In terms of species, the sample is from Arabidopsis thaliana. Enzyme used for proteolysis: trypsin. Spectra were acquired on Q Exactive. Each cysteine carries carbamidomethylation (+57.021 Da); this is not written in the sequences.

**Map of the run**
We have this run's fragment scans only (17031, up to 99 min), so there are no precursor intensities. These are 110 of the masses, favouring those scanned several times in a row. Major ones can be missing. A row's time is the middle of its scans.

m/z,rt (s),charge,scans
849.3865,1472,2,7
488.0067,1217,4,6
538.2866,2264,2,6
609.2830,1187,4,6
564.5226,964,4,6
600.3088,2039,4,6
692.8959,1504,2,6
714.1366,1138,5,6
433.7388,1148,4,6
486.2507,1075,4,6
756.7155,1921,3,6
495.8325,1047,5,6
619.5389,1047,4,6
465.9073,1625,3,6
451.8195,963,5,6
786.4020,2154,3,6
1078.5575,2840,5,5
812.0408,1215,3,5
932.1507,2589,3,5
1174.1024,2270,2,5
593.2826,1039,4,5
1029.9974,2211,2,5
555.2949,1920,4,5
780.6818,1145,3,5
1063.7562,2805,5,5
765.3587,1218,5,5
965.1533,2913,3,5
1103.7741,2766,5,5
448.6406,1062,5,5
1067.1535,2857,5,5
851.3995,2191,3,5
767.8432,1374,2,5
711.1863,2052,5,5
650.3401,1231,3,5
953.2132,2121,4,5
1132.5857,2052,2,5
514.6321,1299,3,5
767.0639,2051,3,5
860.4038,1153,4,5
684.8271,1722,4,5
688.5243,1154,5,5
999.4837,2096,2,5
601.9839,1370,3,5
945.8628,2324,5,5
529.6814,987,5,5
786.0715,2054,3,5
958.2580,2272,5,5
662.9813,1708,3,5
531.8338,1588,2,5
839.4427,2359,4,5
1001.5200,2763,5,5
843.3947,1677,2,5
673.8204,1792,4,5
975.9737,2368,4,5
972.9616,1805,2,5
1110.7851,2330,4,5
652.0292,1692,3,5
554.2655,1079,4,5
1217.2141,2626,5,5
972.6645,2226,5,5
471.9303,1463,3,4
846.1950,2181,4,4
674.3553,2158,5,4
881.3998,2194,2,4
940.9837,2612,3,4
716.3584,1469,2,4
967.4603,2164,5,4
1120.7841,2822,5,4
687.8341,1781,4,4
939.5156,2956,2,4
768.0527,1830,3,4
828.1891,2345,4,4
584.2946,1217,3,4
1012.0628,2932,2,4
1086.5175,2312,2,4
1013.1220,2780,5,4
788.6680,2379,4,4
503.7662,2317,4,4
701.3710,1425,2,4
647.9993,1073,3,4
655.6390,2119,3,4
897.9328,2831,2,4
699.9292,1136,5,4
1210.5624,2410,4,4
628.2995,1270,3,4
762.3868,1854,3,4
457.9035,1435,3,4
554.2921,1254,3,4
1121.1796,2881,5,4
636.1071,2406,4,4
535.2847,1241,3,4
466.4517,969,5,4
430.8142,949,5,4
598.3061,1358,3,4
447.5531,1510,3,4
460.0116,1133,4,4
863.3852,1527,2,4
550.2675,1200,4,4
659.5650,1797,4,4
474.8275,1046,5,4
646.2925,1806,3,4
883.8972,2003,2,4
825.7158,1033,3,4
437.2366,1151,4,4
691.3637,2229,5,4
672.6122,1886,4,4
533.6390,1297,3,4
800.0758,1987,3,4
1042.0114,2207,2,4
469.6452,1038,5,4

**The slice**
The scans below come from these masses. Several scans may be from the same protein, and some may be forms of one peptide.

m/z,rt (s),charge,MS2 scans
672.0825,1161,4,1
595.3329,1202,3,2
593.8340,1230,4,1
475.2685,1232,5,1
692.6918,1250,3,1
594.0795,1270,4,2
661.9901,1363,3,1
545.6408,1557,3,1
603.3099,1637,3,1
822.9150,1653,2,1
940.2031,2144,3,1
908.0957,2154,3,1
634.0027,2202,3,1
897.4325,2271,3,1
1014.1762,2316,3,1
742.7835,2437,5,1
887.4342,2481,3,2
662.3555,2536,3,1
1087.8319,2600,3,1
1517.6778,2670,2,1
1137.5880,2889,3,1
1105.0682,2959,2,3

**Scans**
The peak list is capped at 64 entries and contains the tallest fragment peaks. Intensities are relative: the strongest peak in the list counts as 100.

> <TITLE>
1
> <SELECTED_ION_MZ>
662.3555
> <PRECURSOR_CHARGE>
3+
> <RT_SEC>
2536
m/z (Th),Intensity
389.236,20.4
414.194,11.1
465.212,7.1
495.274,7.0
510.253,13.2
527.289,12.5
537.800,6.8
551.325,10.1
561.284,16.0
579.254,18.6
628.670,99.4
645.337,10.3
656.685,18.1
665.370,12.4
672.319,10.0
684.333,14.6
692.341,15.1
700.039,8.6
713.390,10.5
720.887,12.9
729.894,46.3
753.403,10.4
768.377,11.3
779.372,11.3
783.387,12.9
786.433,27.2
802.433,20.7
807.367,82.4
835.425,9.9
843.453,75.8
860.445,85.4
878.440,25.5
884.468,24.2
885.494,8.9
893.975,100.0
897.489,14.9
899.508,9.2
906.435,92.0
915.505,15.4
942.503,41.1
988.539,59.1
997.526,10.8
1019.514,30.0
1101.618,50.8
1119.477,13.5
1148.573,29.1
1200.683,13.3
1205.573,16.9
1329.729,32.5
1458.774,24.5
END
Proposed peptide: TPTNIEEVLKEGLGDLEK
Estimated confidence: 99%
Protein: GTPase ERA-like, chloroplastic (At5g66470, Q8VZ74)
Fragment annotation: 389.236 y3; 561.284 y5; 860.445 y8; 988.539 y9; 1101.618 y10; 1200.683 y11; 1329.729 y12; 665.370 y12++; 1458.774 y13; 729.894 y13++; 786.433 y14++; 843.453 y15++; 893.975 y16++; 942.503 y17++; 628.670 y17+++; 414.194 b4; 527.289 b5; 997.526 b9; 713.390 y7-H2O; 720.887 y13-H2O++; 510.253 b5-NH3; 656.685 prec-NH3+++

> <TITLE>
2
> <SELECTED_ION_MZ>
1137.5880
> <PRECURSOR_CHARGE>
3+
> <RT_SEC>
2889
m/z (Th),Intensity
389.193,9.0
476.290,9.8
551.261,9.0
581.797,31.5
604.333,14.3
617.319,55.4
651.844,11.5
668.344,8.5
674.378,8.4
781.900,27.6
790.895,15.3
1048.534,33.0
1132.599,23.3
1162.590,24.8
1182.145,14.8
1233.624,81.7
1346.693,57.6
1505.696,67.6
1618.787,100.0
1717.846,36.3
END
Proposed peptide: LGLAEHIQDANAIFSLVLDEEDVNSIQEVTK
Estimated confidence: 90%
Protein: hypothetical protein (AT9943_LOCUS7852, A0A7G2EEC1)
Fragment annotation: 604.333 y5; 1132.599 y10; 1505.696 y13; 1618.787 y14; 1717.846 y15; 1048.534 b10; 1162.590 b11; 581.797 b11++; 1233.624 b12; 617.319 b12++; 1346.693 b13; 790.895 b15++; 781.900 b15-H2O++

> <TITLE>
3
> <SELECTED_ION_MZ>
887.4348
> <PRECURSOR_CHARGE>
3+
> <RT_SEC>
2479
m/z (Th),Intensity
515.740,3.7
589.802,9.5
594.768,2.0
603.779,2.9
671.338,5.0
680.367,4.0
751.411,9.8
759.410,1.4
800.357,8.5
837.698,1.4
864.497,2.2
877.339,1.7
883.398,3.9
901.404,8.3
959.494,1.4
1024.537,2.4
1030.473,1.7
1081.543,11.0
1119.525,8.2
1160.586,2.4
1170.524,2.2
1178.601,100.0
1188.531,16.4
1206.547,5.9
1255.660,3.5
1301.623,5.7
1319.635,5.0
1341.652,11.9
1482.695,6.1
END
Proposed peptide: FHEETGVTFASLYPGCIASTGLFR
Estimated confidence: 90%
Protein: Protochlorophyllide reductase B, chloroplastic (PORB, P21218)
Fragment annotation: 680.367 y6; 751.411 y7; 864.497 y8; 1024.537 y9; 1081.543 y10; 1178.601 y11; 589.802 y11++; 1341.652 y12; 671.338 y12++; 800.357 b7; 901.404 b8; 1119.525 b10; 1206.547 b11; 603.779 b11++; 1319.635 b12; 1482.695 b13; 1160.586 y11-H2O; 883.398 b8-H2O; 1030.473 b9-H2O; 515.740 b9-H2O++; 1188.531 b11-H2O; 594.768 b11-H2O++; 1301.623 b12-H2O

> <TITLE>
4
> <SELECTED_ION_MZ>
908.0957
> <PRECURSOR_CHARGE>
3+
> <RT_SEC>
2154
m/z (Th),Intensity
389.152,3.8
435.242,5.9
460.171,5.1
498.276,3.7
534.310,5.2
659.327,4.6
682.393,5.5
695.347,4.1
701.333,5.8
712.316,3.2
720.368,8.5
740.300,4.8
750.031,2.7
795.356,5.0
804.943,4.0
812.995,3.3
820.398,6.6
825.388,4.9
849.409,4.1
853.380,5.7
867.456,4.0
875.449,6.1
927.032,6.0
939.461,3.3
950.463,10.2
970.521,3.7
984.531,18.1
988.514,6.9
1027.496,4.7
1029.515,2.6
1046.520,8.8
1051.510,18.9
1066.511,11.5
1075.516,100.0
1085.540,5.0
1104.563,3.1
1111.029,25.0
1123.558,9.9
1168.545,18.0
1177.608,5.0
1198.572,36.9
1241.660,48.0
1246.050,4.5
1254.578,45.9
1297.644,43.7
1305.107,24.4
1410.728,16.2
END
Proposed peptide: ITGDDAPGETW(+31.99)HIVFTTEGEVPYR
Estimated confidence: 80%
Protein: Ferredoxin--NADP reductase, leaf isozyme 1, chloroplastic (LFNR1, Q9FKW6), if the peptide is right
Fragment annotation: 435.242 y3; 534.310 y4; 720.368 y6; 849.409 y7; 950.463 y8; 1051.510 y9; 1198.572 y10; 1297.644 y11; 1410.728 y12; 1075.516 y18++; 1111.029 y19++; 1168.545 y20++; 1254.578 y22++; 1305.107 y23++; 1066.511 y18-H2O++; 1246.050 y22-NH3++; 740.300 internal PGETW(+31.99)H

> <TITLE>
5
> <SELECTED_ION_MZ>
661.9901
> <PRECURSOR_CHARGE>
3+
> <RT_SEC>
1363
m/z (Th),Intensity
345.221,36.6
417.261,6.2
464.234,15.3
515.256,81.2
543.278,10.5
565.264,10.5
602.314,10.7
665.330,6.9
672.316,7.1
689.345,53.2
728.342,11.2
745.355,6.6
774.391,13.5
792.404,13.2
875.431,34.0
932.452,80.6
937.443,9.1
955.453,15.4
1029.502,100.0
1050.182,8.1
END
Proposed peptide: VQKYEGSYPGWSQEPTK
Estimated confidence: 90%
Protein: Transcription factor BIM2 (BIM2, Q9CAA4)
Fragment annotation: 602.314 y5; 689.345 y6; 875.431 y7; 932.452 y8; 1029.502 y9; 515.256 y9++; 955.453 b8; 672.316 y6-NH3; 774.391 b7-H2O; 937.443 b8-H2O

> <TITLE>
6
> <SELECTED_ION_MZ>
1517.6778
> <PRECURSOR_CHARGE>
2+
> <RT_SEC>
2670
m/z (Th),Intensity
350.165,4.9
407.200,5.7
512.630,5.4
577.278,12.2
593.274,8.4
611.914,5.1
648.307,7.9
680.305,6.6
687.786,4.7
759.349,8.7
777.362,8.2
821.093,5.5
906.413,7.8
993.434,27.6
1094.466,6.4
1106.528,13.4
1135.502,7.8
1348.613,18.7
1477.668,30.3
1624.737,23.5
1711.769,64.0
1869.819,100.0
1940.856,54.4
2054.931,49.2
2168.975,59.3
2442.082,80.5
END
Proposed peptide: SGVYWSWNNASASFENQLSEEASDVEK
Estimated confidence: 99%
Protein: Protochlorophyllide reductase B, chloroplastic (PORB, P21218)
Fragment annotation: 577.278 y5; 648.307 y6; 777.362 y7; 906.413 y8; 993.434 y9; 1106.528 y10; 1348.613 y12; 1477.668 y13; 1624.737 y14; 1711.769 y15; 1869.819 y17; 1940.856 y18; 2054.931 y19; 2168.975 y20; 2442.082 y22; 407.200 b4; 593.274 b5; 680.305 b6; 1094.466 b9; 759.349 y7-H2O

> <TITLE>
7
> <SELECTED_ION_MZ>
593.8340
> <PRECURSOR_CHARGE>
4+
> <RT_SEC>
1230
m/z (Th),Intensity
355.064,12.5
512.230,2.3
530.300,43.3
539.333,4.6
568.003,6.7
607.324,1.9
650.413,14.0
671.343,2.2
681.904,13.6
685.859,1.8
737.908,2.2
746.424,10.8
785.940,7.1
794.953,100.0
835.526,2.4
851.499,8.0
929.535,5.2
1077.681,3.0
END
Proposed peptide: EGQSIGVIPEGIDKNGKPHKLR
Estimated confidence: 90%
Protein: Ferredoxin--NADP reductase, leaf isozyme 1, chloroplastic (LFNR1, Q9FKW6)
Fragment annotation: 650.413 y5; 835.526 y7; 1077.681 y9; 539.333 y9++; 681.904 y12++; 746.424 y13++; 794.953 y14++; 530.300 y14+++; 851.499 y15++; 568.003 y15+++; 929.535 y17++; 671.343 b7; 607.324 b18+++; 737.908 y13-NH3++; 785.940 y14-H2O++

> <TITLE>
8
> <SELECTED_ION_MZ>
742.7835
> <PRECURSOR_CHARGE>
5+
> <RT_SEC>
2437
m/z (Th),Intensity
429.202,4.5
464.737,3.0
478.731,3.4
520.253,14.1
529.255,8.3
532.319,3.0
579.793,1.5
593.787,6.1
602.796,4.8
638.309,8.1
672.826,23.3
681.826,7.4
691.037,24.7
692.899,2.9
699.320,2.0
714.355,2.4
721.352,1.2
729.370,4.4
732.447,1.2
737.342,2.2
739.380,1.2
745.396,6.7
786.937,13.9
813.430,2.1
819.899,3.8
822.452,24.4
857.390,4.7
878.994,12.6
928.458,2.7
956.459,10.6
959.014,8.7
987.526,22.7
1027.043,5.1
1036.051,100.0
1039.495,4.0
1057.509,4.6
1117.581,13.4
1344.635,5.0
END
Proposed peptide: RFHEETGVTFASLYPGCIASTGLFREHIPLFR via the M+1 peak
Estimated confidence: 99%
Protein: Protochlorophyllide reductase B, chloroplastic (PORB, P21218)
Fragment annotation: 532.319 y4; 692.899 y11++; 786.937 y13++; 822.452 y14++; 878.994 y15++; 959.014 y16++; 987.526 y17++; 1036.051 y18++; 691.037 y18+++; 1117.581 y19++; 745.396 y19+++; 699.320 b5; 857.390 b7; 429.202 b7++; 956.459 b8; 478.731 b8++; 1057.509 b9; 529.255 b9++; 602.796 b10++; 638.309 b11++; 681.826 b12++; 819.899 b14++; 1027.043 y18-H2O++; 1039.495 b9-H2O; 520.253 b9-H2O++; 593.787 b10-H2O++; 1344.635 b12-H2O; 672.826 b12-H2O++; 729.370 b13-H2O++; 928.458 a8

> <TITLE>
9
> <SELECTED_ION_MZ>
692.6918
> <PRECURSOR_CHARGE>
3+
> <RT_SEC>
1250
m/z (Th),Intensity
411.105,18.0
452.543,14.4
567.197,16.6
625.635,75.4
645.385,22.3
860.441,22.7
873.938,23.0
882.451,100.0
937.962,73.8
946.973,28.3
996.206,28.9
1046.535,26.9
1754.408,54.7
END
Proposed peptide: ALQNTCLKTWGGKEENVK
Estimated confidence: 60%
Protein: Fructose-bisphosphate aldolase 1, chloroplastic (FBA1, Q9SJU4), if the peptide is right
Fragment annotation: 860.441 y8; 1046.535 y9; 882.451 y15++; 873.938 y15-NH3++; 937.962 y16-NH3++

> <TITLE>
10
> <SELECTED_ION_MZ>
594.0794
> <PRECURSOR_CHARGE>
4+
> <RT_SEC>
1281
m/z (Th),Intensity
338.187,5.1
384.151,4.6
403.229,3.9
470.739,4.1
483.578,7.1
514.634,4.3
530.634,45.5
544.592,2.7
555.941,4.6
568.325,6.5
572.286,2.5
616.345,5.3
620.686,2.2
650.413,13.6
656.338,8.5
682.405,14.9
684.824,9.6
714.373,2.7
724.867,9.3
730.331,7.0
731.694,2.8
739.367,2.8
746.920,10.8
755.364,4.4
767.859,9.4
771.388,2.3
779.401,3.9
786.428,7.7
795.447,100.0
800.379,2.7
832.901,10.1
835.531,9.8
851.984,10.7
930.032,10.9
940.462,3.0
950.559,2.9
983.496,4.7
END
Relative to scan 7, the neutral mass is about 0.98 Da heavier. Recurring here: scan 7's y5 and y7. Shifted by that mass, divided by the ion's charge: scan 7's y12++ to 682.405, y13++ to 746.920, y14++ to 795.447, y14+++ to 530.634, y15++ to 851.984.
Proposed peptide: EGQSIGVIPEGIDKN(+0.98)GKPHKLR
Estimated confidence: 90%
Protein: Ferredoxin--NADP reductase, leaf isozyme 1, chloroplastic (LFNR1, Q9FKW6)
Fragment annotation: 650.413 y5; 835.531 y7; 950.559 y8; 682.405 y12++; 746.920 y13++; 795.447 y14++; 530.634 y14+++; 851.984 y15++; 568.325 y15+++; 930.032 y17++; 384.151 b4-H2O

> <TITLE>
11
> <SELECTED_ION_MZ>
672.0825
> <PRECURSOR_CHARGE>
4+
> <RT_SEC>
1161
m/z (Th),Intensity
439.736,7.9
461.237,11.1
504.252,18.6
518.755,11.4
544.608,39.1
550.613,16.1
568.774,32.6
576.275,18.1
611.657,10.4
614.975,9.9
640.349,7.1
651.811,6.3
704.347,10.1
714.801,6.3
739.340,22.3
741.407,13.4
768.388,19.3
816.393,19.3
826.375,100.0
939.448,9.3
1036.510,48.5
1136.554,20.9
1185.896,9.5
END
Proposed peptide: RANQGLTHEEPSSKNPLSYDTQGR
Estimated confidence: 99%
Protein: Transcription factor BIM2 (BIM2, Q9CAA4)
Fragment annotation: 576.275 y5; 739.340 y6; 826.375 y7; 939.448 y8; 1036.510 y9; 518.755 y9++; 640.349 b6; 741.407 b7; 439.736 b8++; 504.252 b9++; 1136.554 b10; 568.774 b10++; 704.347 b13++; 768.388 b14++; 550.613 b15+++; 651.811 b12-H2O++; 816.393 b15-H2O++

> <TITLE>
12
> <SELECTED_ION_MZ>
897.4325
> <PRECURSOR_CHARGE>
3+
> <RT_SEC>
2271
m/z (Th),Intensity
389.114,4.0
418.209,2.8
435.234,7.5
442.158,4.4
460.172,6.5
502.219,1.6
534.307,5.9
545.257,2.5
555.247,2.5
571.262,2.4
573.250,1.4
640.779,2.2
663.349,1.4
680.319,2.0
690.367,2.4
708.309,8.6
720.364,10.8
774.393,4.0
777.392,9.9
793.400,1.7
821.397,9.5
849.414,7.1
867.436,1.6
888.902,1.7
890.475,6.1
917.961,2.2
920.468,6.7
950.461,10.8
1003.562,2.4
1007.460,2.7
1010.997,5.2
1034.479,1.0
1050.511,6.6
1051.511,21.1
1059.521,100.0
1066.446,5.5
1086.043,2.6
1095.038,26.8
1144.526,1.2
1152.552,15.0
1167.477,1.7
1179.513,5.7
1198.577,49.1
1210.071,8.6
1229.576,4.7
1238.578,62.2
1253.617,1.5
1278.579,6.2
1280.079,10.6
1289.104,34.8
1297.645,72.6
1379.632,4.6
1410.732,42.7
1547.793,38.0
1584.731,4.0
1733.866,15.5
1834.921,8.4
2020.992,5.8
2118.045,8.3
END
Proposed peptide: ITGDDAPGETWHIVFTTEGEVPYR
Estimated confidence: 99%
Protein: Ferredoxin--NADP reductase, leaf isozyme 1, chloroplastic (LFNR1, Q9FKW6)
Fragment annotation: 435.234 y3; 534.307 y4; 663.349 y5; 720.364 y6; 849.414 y7; 950.461 y8; 1051.511 y9; 1198.577 y10; 1297.645 y11; 1410.732 y12; 1547.793 y13; 774.393 y13++; 1733.866 y14; 867.436 y14++; 1834.921 y15; 917.961 y15++; 2020.992 y17; 1010.997 y17++; 2118.045 y18; 1059.521 y18++; 1095.038 y19++; 1152.552 y20++; 1210.071 y21++; 1238.578 y22++; 1289.104 y23++; 502.219 b5; 573.250 b6; 640.779 b12++; 418.209 y3-NH3; 1034.479 y9-NH3; 1050.511 y18-H2O++; 1086.043 y19-H2O++; 1229.576 y22-H2O++; 555.247 b6-H2O; 545.257 a6; 708.309 internal PGETWH

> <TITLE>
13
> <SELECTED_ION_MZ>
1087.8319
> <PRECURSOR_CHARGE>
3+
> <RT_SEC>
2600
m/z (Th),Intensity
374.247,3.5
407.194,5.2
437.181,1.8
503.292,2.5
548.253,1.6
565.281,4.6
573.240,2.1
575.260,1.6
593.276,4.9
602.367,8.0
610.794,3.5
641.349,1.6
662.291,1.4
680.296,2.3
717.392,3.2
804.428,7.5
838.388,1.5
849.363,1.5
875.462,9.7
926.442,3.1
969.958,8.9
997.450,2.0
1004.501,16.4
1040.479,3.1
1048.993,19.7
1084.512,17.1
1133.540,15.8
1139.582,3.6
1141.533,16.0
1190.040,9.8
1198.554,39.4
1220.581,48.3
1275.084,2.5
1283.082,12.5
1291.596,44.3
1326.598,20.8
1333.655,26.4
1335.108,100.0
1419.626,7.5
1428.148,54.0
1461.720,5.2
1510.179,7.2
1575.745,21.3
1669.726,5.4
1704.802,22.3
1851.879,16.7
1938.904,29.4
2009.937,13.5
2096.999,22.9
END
Compared with scan 6, this peptide measures about 227.13 Da heavier. Recurring here: scan 6's b4, b5 and b6. Shifted by that mass: scan 6's y5 to 804.428 (y7 here), y7 to 1004.501 (y9 here), y8 to 1133.540 (y10 here), y9 to 1220.581 (y11 here), y10 to 1333.655 (y12 here).
Proposed peptide: SGVYWSWNNASASFENQLSEEASDVEKAR
Estimated confidence: 99%
Protein: Protochlorophyllide reductase B, chloroplastic (PORB, P21218)
Fragment annotation: 374.247 y3; 503.292 y4; 602.367 y5; 717.392 y6; 804.428 y7; 875.462 y8; 1004.501 y9; 1133.540 y10; 1220.581 y11; 610.794 y11++; 1333.655 y12; 1461.720 y13; 1575.745 y14; 1704.802 y15; 1851.879 y16; 926.442 y16++; 1938.904 y17; 969.958 y17++; 2009.937 y18; 2096.999 y19; 1048.993 y19++; 1084.512 y20++; 1141.533 y21++; 1198.554 y22++; 1291.596 y23++; 1335.108 y24++; 1428.148 y25++; 407.194 b4; 593.276 b5; 680.296 b6; 1040.479 y19-NH3++; 1190.040 y22-NH3++; 1283.082 y23-NH3++; 1326.598 y24-NH3++; 1419.626 y25-NH3++; 575.260 b5-H2O; 662.291 b6-H2O; 565.281 a5; 437.181 internal YWS

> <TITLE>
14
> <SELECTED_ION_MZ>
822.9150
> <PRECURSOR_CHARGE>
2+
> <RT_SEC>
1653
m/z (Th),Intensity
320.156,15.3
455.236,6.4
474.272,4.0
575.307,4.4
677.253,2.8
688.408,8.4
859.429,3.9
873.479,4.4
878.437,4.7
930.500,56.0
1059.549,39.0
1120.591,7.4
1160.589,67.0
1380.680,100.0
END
Proposed peptide: YVGHEEGGQLTEAVR
Estimated confidence: 90%
Protein: Chaperone protein ClpB1 (CLPB1, P42730)
Fragment annotation: 474.272 y4; 575.307 y5; 688.408 y6; 873.479 y8; 930.500 y9; 1059.549 y10; 320.156 b3

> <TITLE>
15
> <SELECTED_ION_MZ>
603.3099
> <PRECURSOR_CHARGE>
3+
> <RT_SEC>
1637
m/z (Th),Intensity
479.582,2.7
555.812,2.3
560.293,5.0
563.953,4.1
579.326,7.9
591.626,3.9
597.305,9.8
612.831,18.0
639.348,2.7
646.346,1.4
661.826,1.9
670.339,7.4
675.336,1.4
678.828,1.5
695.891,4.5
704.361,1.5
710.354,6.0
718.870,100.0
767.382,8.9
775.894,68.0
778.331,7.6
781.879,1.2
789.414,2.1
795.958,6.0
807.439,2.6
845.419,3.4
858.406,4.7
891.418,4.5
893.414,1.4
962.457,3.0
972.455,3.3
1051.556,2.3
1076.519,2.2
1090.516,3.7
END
Proposed peptide: EKNPDNFRLDFAVSR
Estimated confidence: 99%
Protein: Ferredoxin--NADP reductase, leaf isozyme 1, chloroplastic (LFNR1, Q9FKW6)
Fragment annotation: 579.326 y5; 807.439 y7; 555.812 y9++; 612.831 y10++; 670.339 y11++; 718.870 y12++; 479.582 y12+++; 775.894 y13++; 560.293 y14+++; 661.826 y11-NH3++; 710.354 y12-NH3++; 767.382 y13-NH3++; 597.305 prec-H2O+++

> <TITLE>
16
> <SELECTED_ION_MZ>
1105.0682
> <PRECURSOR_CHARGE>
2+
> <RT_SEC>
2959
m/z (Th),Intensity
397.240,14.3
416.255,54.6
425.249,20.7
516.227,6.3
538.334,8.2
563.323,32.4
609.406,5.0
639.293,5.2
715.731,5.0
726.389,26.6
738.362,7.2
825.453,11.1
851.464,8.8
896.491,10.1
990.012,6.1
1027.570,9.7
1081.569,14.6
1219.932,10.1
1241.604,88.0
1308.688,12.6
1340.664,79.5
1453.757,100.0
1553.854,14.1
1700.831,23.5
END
Proposed peptide: TETPLDVLVCNAAVYFPTAK
Estimated confidence: 99%
Protein: Protochlorophyllide reductase B, chloroplastic (PORB, P21218)
Fragment annotation: 416.255 y4; 563.323 y5; 726.389 y6; 825.453 y7; 896.491 y8; 1081.569 y10; 1241.604 y11; 1340.664 y12; 1453.757 y13; 990.012 y18++; 639.293 b6-H2O; 738.362 b7-H2O; 851.464 b8-H2O

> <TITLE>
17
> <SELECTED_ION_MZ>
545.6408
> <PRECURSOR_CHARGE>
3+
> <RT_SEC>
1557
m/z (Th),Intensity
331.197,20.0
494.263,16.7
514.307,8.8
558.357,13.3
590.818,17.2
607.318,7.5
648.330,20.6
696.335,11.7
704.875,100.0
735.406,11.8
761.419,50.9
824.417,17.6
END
Proposed peptide: LLLDDLKKSDYPSK
Estimated confidence: 99%
Protein: Protochlorophyllide reductase B, chloroplastic (PORB, P21218) (or a close relative)
Fragment annotation: 331.197 y3; 494.263 y4; 824.417 y7; 590.818 y10++; 648.330 y11++; 704.875 y12++; 761.419 y13++

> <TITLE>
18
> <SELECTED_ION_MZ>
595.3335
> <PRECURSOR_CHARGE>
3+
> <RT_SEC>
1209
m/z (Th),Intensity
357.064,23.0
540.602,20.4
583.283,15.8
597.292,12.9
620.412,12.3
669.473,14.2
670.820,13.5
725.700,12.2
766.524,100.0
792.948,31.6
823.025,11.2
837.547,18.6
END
Proposed peptide: AQVTTDTTEAPPVKVVK
Estimated confidence: 90%
Protein: Ferredoxin--NADP reductase, leaf isozyme 1, chloroplastic (LFNR1, Q9FKW6)
Fragment annotation: 669.473 y6; 766.524 y7; 837.547 y8; 792.948 y15++; 620.412 internal PPVKVV

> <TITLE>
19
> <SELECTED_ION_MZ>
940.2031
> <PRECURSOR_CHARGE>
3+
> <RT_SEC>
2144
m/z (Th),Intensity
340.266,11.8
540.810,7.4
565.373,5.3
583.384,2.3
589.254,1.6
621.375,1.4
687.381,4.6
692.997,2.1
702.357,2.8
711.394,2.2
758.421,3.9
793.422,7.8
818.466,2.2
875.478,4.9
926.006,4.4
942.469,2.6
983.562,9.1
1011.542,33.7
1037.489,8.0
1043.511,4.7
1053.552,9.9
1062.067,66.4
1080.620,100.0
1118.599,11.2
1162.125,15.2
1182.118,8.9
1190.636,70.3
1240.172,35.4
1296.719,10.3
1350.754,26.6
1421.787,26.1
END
Proposed peptide: LIIVGSITGNTNTLAGNVPPKANLGDLR
Estimated confidence: 99%
Protein: Protochlorophyllide reductase B, chloroplastic (PORB, P21218) (or a close relative)
Fragment annotation: 687.381 y6; 758.421 y7; 983.562 y9; 1080.620 y10; 540.810 y10++; 1350.754 y13; 1421.787 y14; 711.394 y14++; 818.466 y16++; 875.478 y17++; 926.006 y18++; 1011.542 y20++; 1062.067 y21++; 1118.599 y22++; 1162.125 y23++; 1190.636 y24++; 1240.172 y25++; 1296.719 y26++; 583.384 b6; 1053.552 y21-NH3++; 1182.118 y24-NH3++; 565.373 b6-H2O; 621.375 internal PPKANL

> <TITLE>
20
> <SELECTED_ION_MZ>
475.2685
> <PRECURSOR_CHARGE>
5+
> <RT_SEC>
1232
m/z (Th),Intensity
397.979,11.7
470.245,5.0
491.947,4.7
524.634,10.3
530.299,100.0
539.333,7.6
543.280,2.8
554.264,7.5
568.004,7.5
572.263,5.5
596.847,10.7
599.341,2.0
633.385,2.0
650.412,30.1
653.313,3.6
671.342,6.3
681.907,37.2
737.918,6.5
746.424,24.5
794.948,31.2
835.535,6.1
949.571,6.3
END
The same neutral mass as scan 7, in a different charge state and at about the same time. Shared peaks include scan 7's y5, y7, y9++, y12++, y13++, y14++, y14+++ and y15+++.
Proposed peptide: EGQSIGVIPEGIDKNGKPHKLR
Estimated confidence: 90%
Protein: Ferredoxin--NADP reductase, leaf isozyme 1, chloroplastic (LFNR1, Q9FKW6)
Fragment annotation: 650.412 y5; 835.535 y7; 949.571 y8; 539.333 y9++; 596.847 y10++; 681.907 y12++; 746.424 y13++; 794.948 y14++; 530.299 y14+++; 568.004 y15+++; 572.263 b6; 671.342 b7; 633.385 y5-NH3; 737.918 y13-NH3++; 554.264 b6-H2O; 653.313 b7-H2O

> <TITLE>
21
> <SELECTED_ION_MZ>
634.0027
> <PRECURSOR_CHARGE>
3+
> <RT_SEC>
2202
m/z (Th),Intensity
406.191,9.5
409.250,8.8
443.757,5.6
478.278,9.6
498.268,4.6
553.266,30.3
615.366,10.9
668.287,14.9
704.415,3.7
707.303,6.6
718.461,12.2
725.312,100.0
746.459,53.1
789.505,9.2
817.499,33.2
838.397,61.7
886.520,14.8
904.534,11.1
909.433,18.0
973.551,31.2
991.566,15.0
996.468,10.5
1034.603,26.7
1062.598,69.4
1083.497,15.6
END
Proposed peptide: LRLYSIASSAIGDFGDSK
Estimated confidence: 99%
Protein: Ferredoxin--NADP reductase, leaf isozyme 1, chloroplastic (LFNR1, Q9FKW6)
Fragment annotation: 406.191 y4; 553.266 y5; 668.287 y6; 725.312 y7; 838.397 y8; 909.433 y9; 996.468 y10; 1083.497 y11; 746.459 b6; 817.499 b7; 409.250 b7++; 904.534 b8; 991.566 b9; 1062.598 b10; 707.303 y7-H2O; 615.366 b5-H2O; 886.520 b8-H2O; 443.757 b8-H2O++; 973.551 b9-H2O; 718.461 a6; 789.505 a7; 1034.603 a10

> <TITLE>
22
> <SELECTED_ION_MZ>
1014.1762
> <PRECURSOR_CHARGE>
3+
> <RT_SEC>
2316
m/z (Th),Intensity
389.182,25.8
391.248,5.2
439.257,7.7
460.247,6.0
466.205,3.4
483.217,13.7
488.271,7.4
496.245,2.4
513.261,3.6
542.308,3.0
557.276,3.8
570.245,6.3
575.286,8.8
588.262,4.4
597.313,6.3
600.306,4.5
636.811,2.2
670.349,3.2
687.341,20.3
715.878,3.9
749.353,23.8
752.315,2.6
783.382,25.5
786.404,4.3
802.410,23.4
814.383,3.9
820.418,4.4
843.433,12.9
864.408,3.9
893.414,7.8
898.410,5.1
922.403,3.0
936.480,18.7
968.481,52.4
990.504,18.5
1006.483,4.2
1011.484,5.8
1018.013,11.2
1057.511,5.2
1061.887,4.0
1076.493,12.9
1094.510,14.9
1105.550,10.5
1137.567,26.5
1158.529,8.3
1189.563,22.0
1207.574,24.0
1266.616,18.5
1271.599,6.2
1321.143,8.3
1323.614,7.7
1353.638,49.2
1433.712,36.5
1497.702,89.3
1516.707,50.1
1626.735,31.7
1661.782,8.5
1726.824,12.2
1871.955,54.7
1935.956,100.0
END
Proposed peptide: YAAISQDSGLVPIVEPEIM(+15.99)LDGEHGIDR
Estimated confidence: 99%
Protein: Fructose-bisphosphate aldolase 1, chloroplastic (FBA1, Q9SJU4)
Fragment annotation: 460.247 y4; 597.313 y5; 783.382 y7; 898.410 y8; 1011.484 y9; 1158.529 y10; 1271.599 y11; 1497.702 y13; 1626.735 y14; 1935.956 y17; 968.481 y17++; 1018.013 y18++; 749.353 b7; 893.414 b9; 1006.483 b10; 1105.550 b11; 1433.712 b27++; 1871.955 y17-CH4SO; 936.480 y17-CH4SO++; 1137.567 y21-H2O++; 439.257 internal PIVE; 600.306 internal PEIM(+15.99)L

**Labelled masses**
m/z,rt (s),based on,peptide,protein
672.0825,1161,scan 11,RANQGLTHEEPSSKNPLSYDTQGR,BIM2
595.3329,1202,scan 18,AQVTTDTTEAPPVKVVK,LFNR1
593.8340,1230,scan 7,EGQSIGVIPEGIDKNGKPHKLR,LFNR1
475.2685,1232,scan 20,EGQSIGVIPEGIDKNGKPHKLR,LFNR1
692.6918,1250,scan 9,ALQNTCLKTWGGKEENVK (uncertain),"FBA1, if the peptide is right"
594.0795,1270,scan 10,EGQSIGVIPEGIDKN(+0.98)GKPHKLR,LFNR1
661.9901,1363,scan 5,VQKYEGSYPGWSQEPTK,BIM2
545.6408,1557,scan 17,LLLDDLKKSDYPSK,PORB (or a close relative)
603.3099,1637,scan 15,EKNPDNFRLDFAVSR,LFNR1
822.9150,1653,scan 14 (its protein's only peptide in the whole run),YVGHEEGGQLTEAVR,CLPB1 (rests on one peptide)
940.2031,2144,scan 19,LIIVGSITGNTNTLAGNVPPKANLGDLR,PORB (or a close relative)
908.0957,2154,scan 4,ITGDDAPGETW(+31.99)HIVFTTEGEVPYR (uncertain),"LFNR1, if the peptide is right"
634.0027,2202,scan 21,LRLYSIASSAIGDFGDSK,LFNR1
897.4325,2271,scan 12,ITGDDAPGETWHIVFTTEGEVPYR,LFNR1
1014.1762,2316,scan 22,YAAISQDSGLVPIVEPEIM(+15.99)LDGEHGIDR,FBA1
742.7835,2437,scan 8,RFHEETGVTFASLYPGCIASTGLFREHIPLFR via the M+1 peak,PORB
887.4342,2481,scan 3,FHEETGVTFASLYPGCIASTGLFR,PORB
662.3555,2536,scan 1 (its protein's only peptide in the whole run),TPTNIEEVLKEGLGDLEK,At5g66470 (rests on one peptide)
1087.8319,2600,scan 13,SGVYWSWNNASASFENQLSEEASDVEKAR,PORB
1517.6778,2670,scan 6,SGVYWSWNNASASFENQLSEEASDVEK,PORB
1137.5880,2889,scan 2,LGLAEHIQDANAIFSLVLDEEDVNSIQEVTK,hypothetical protein (A0A7G2EEC1)
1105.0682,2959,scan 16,TETPLDVLVCNAAVYFPTAK,PORB

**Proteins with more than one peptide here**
- Scans 3, 6, 8, 13, 16, 17 and 19: 7 peptides of Protochlorophyllide reductase B, chloroplastic (PORB, P21218). These scans cover residues 163-182, 208-221, 223-250, 293-324 and 360-388 of its 401 residues. 2 of the peptides could also come from a close relative.
- Scans 5 and 11: 2 peptides of Transcription factor BIM2 (BIM2, Q9CAA4). These scans cover residues 99-115 and 270-293 of its 311 residues.
- Scans 7, 10, 12, 15, 18, 20 and 21: 5 peptides of Ferredoxin--NADP reductase, leaf isozyme 1, chloroplastic (LFNR1, Q9FKW6). These scans cover residues 48-64, 94-155 and 267-281 of its 360 residues. Scan 4 may belong here too.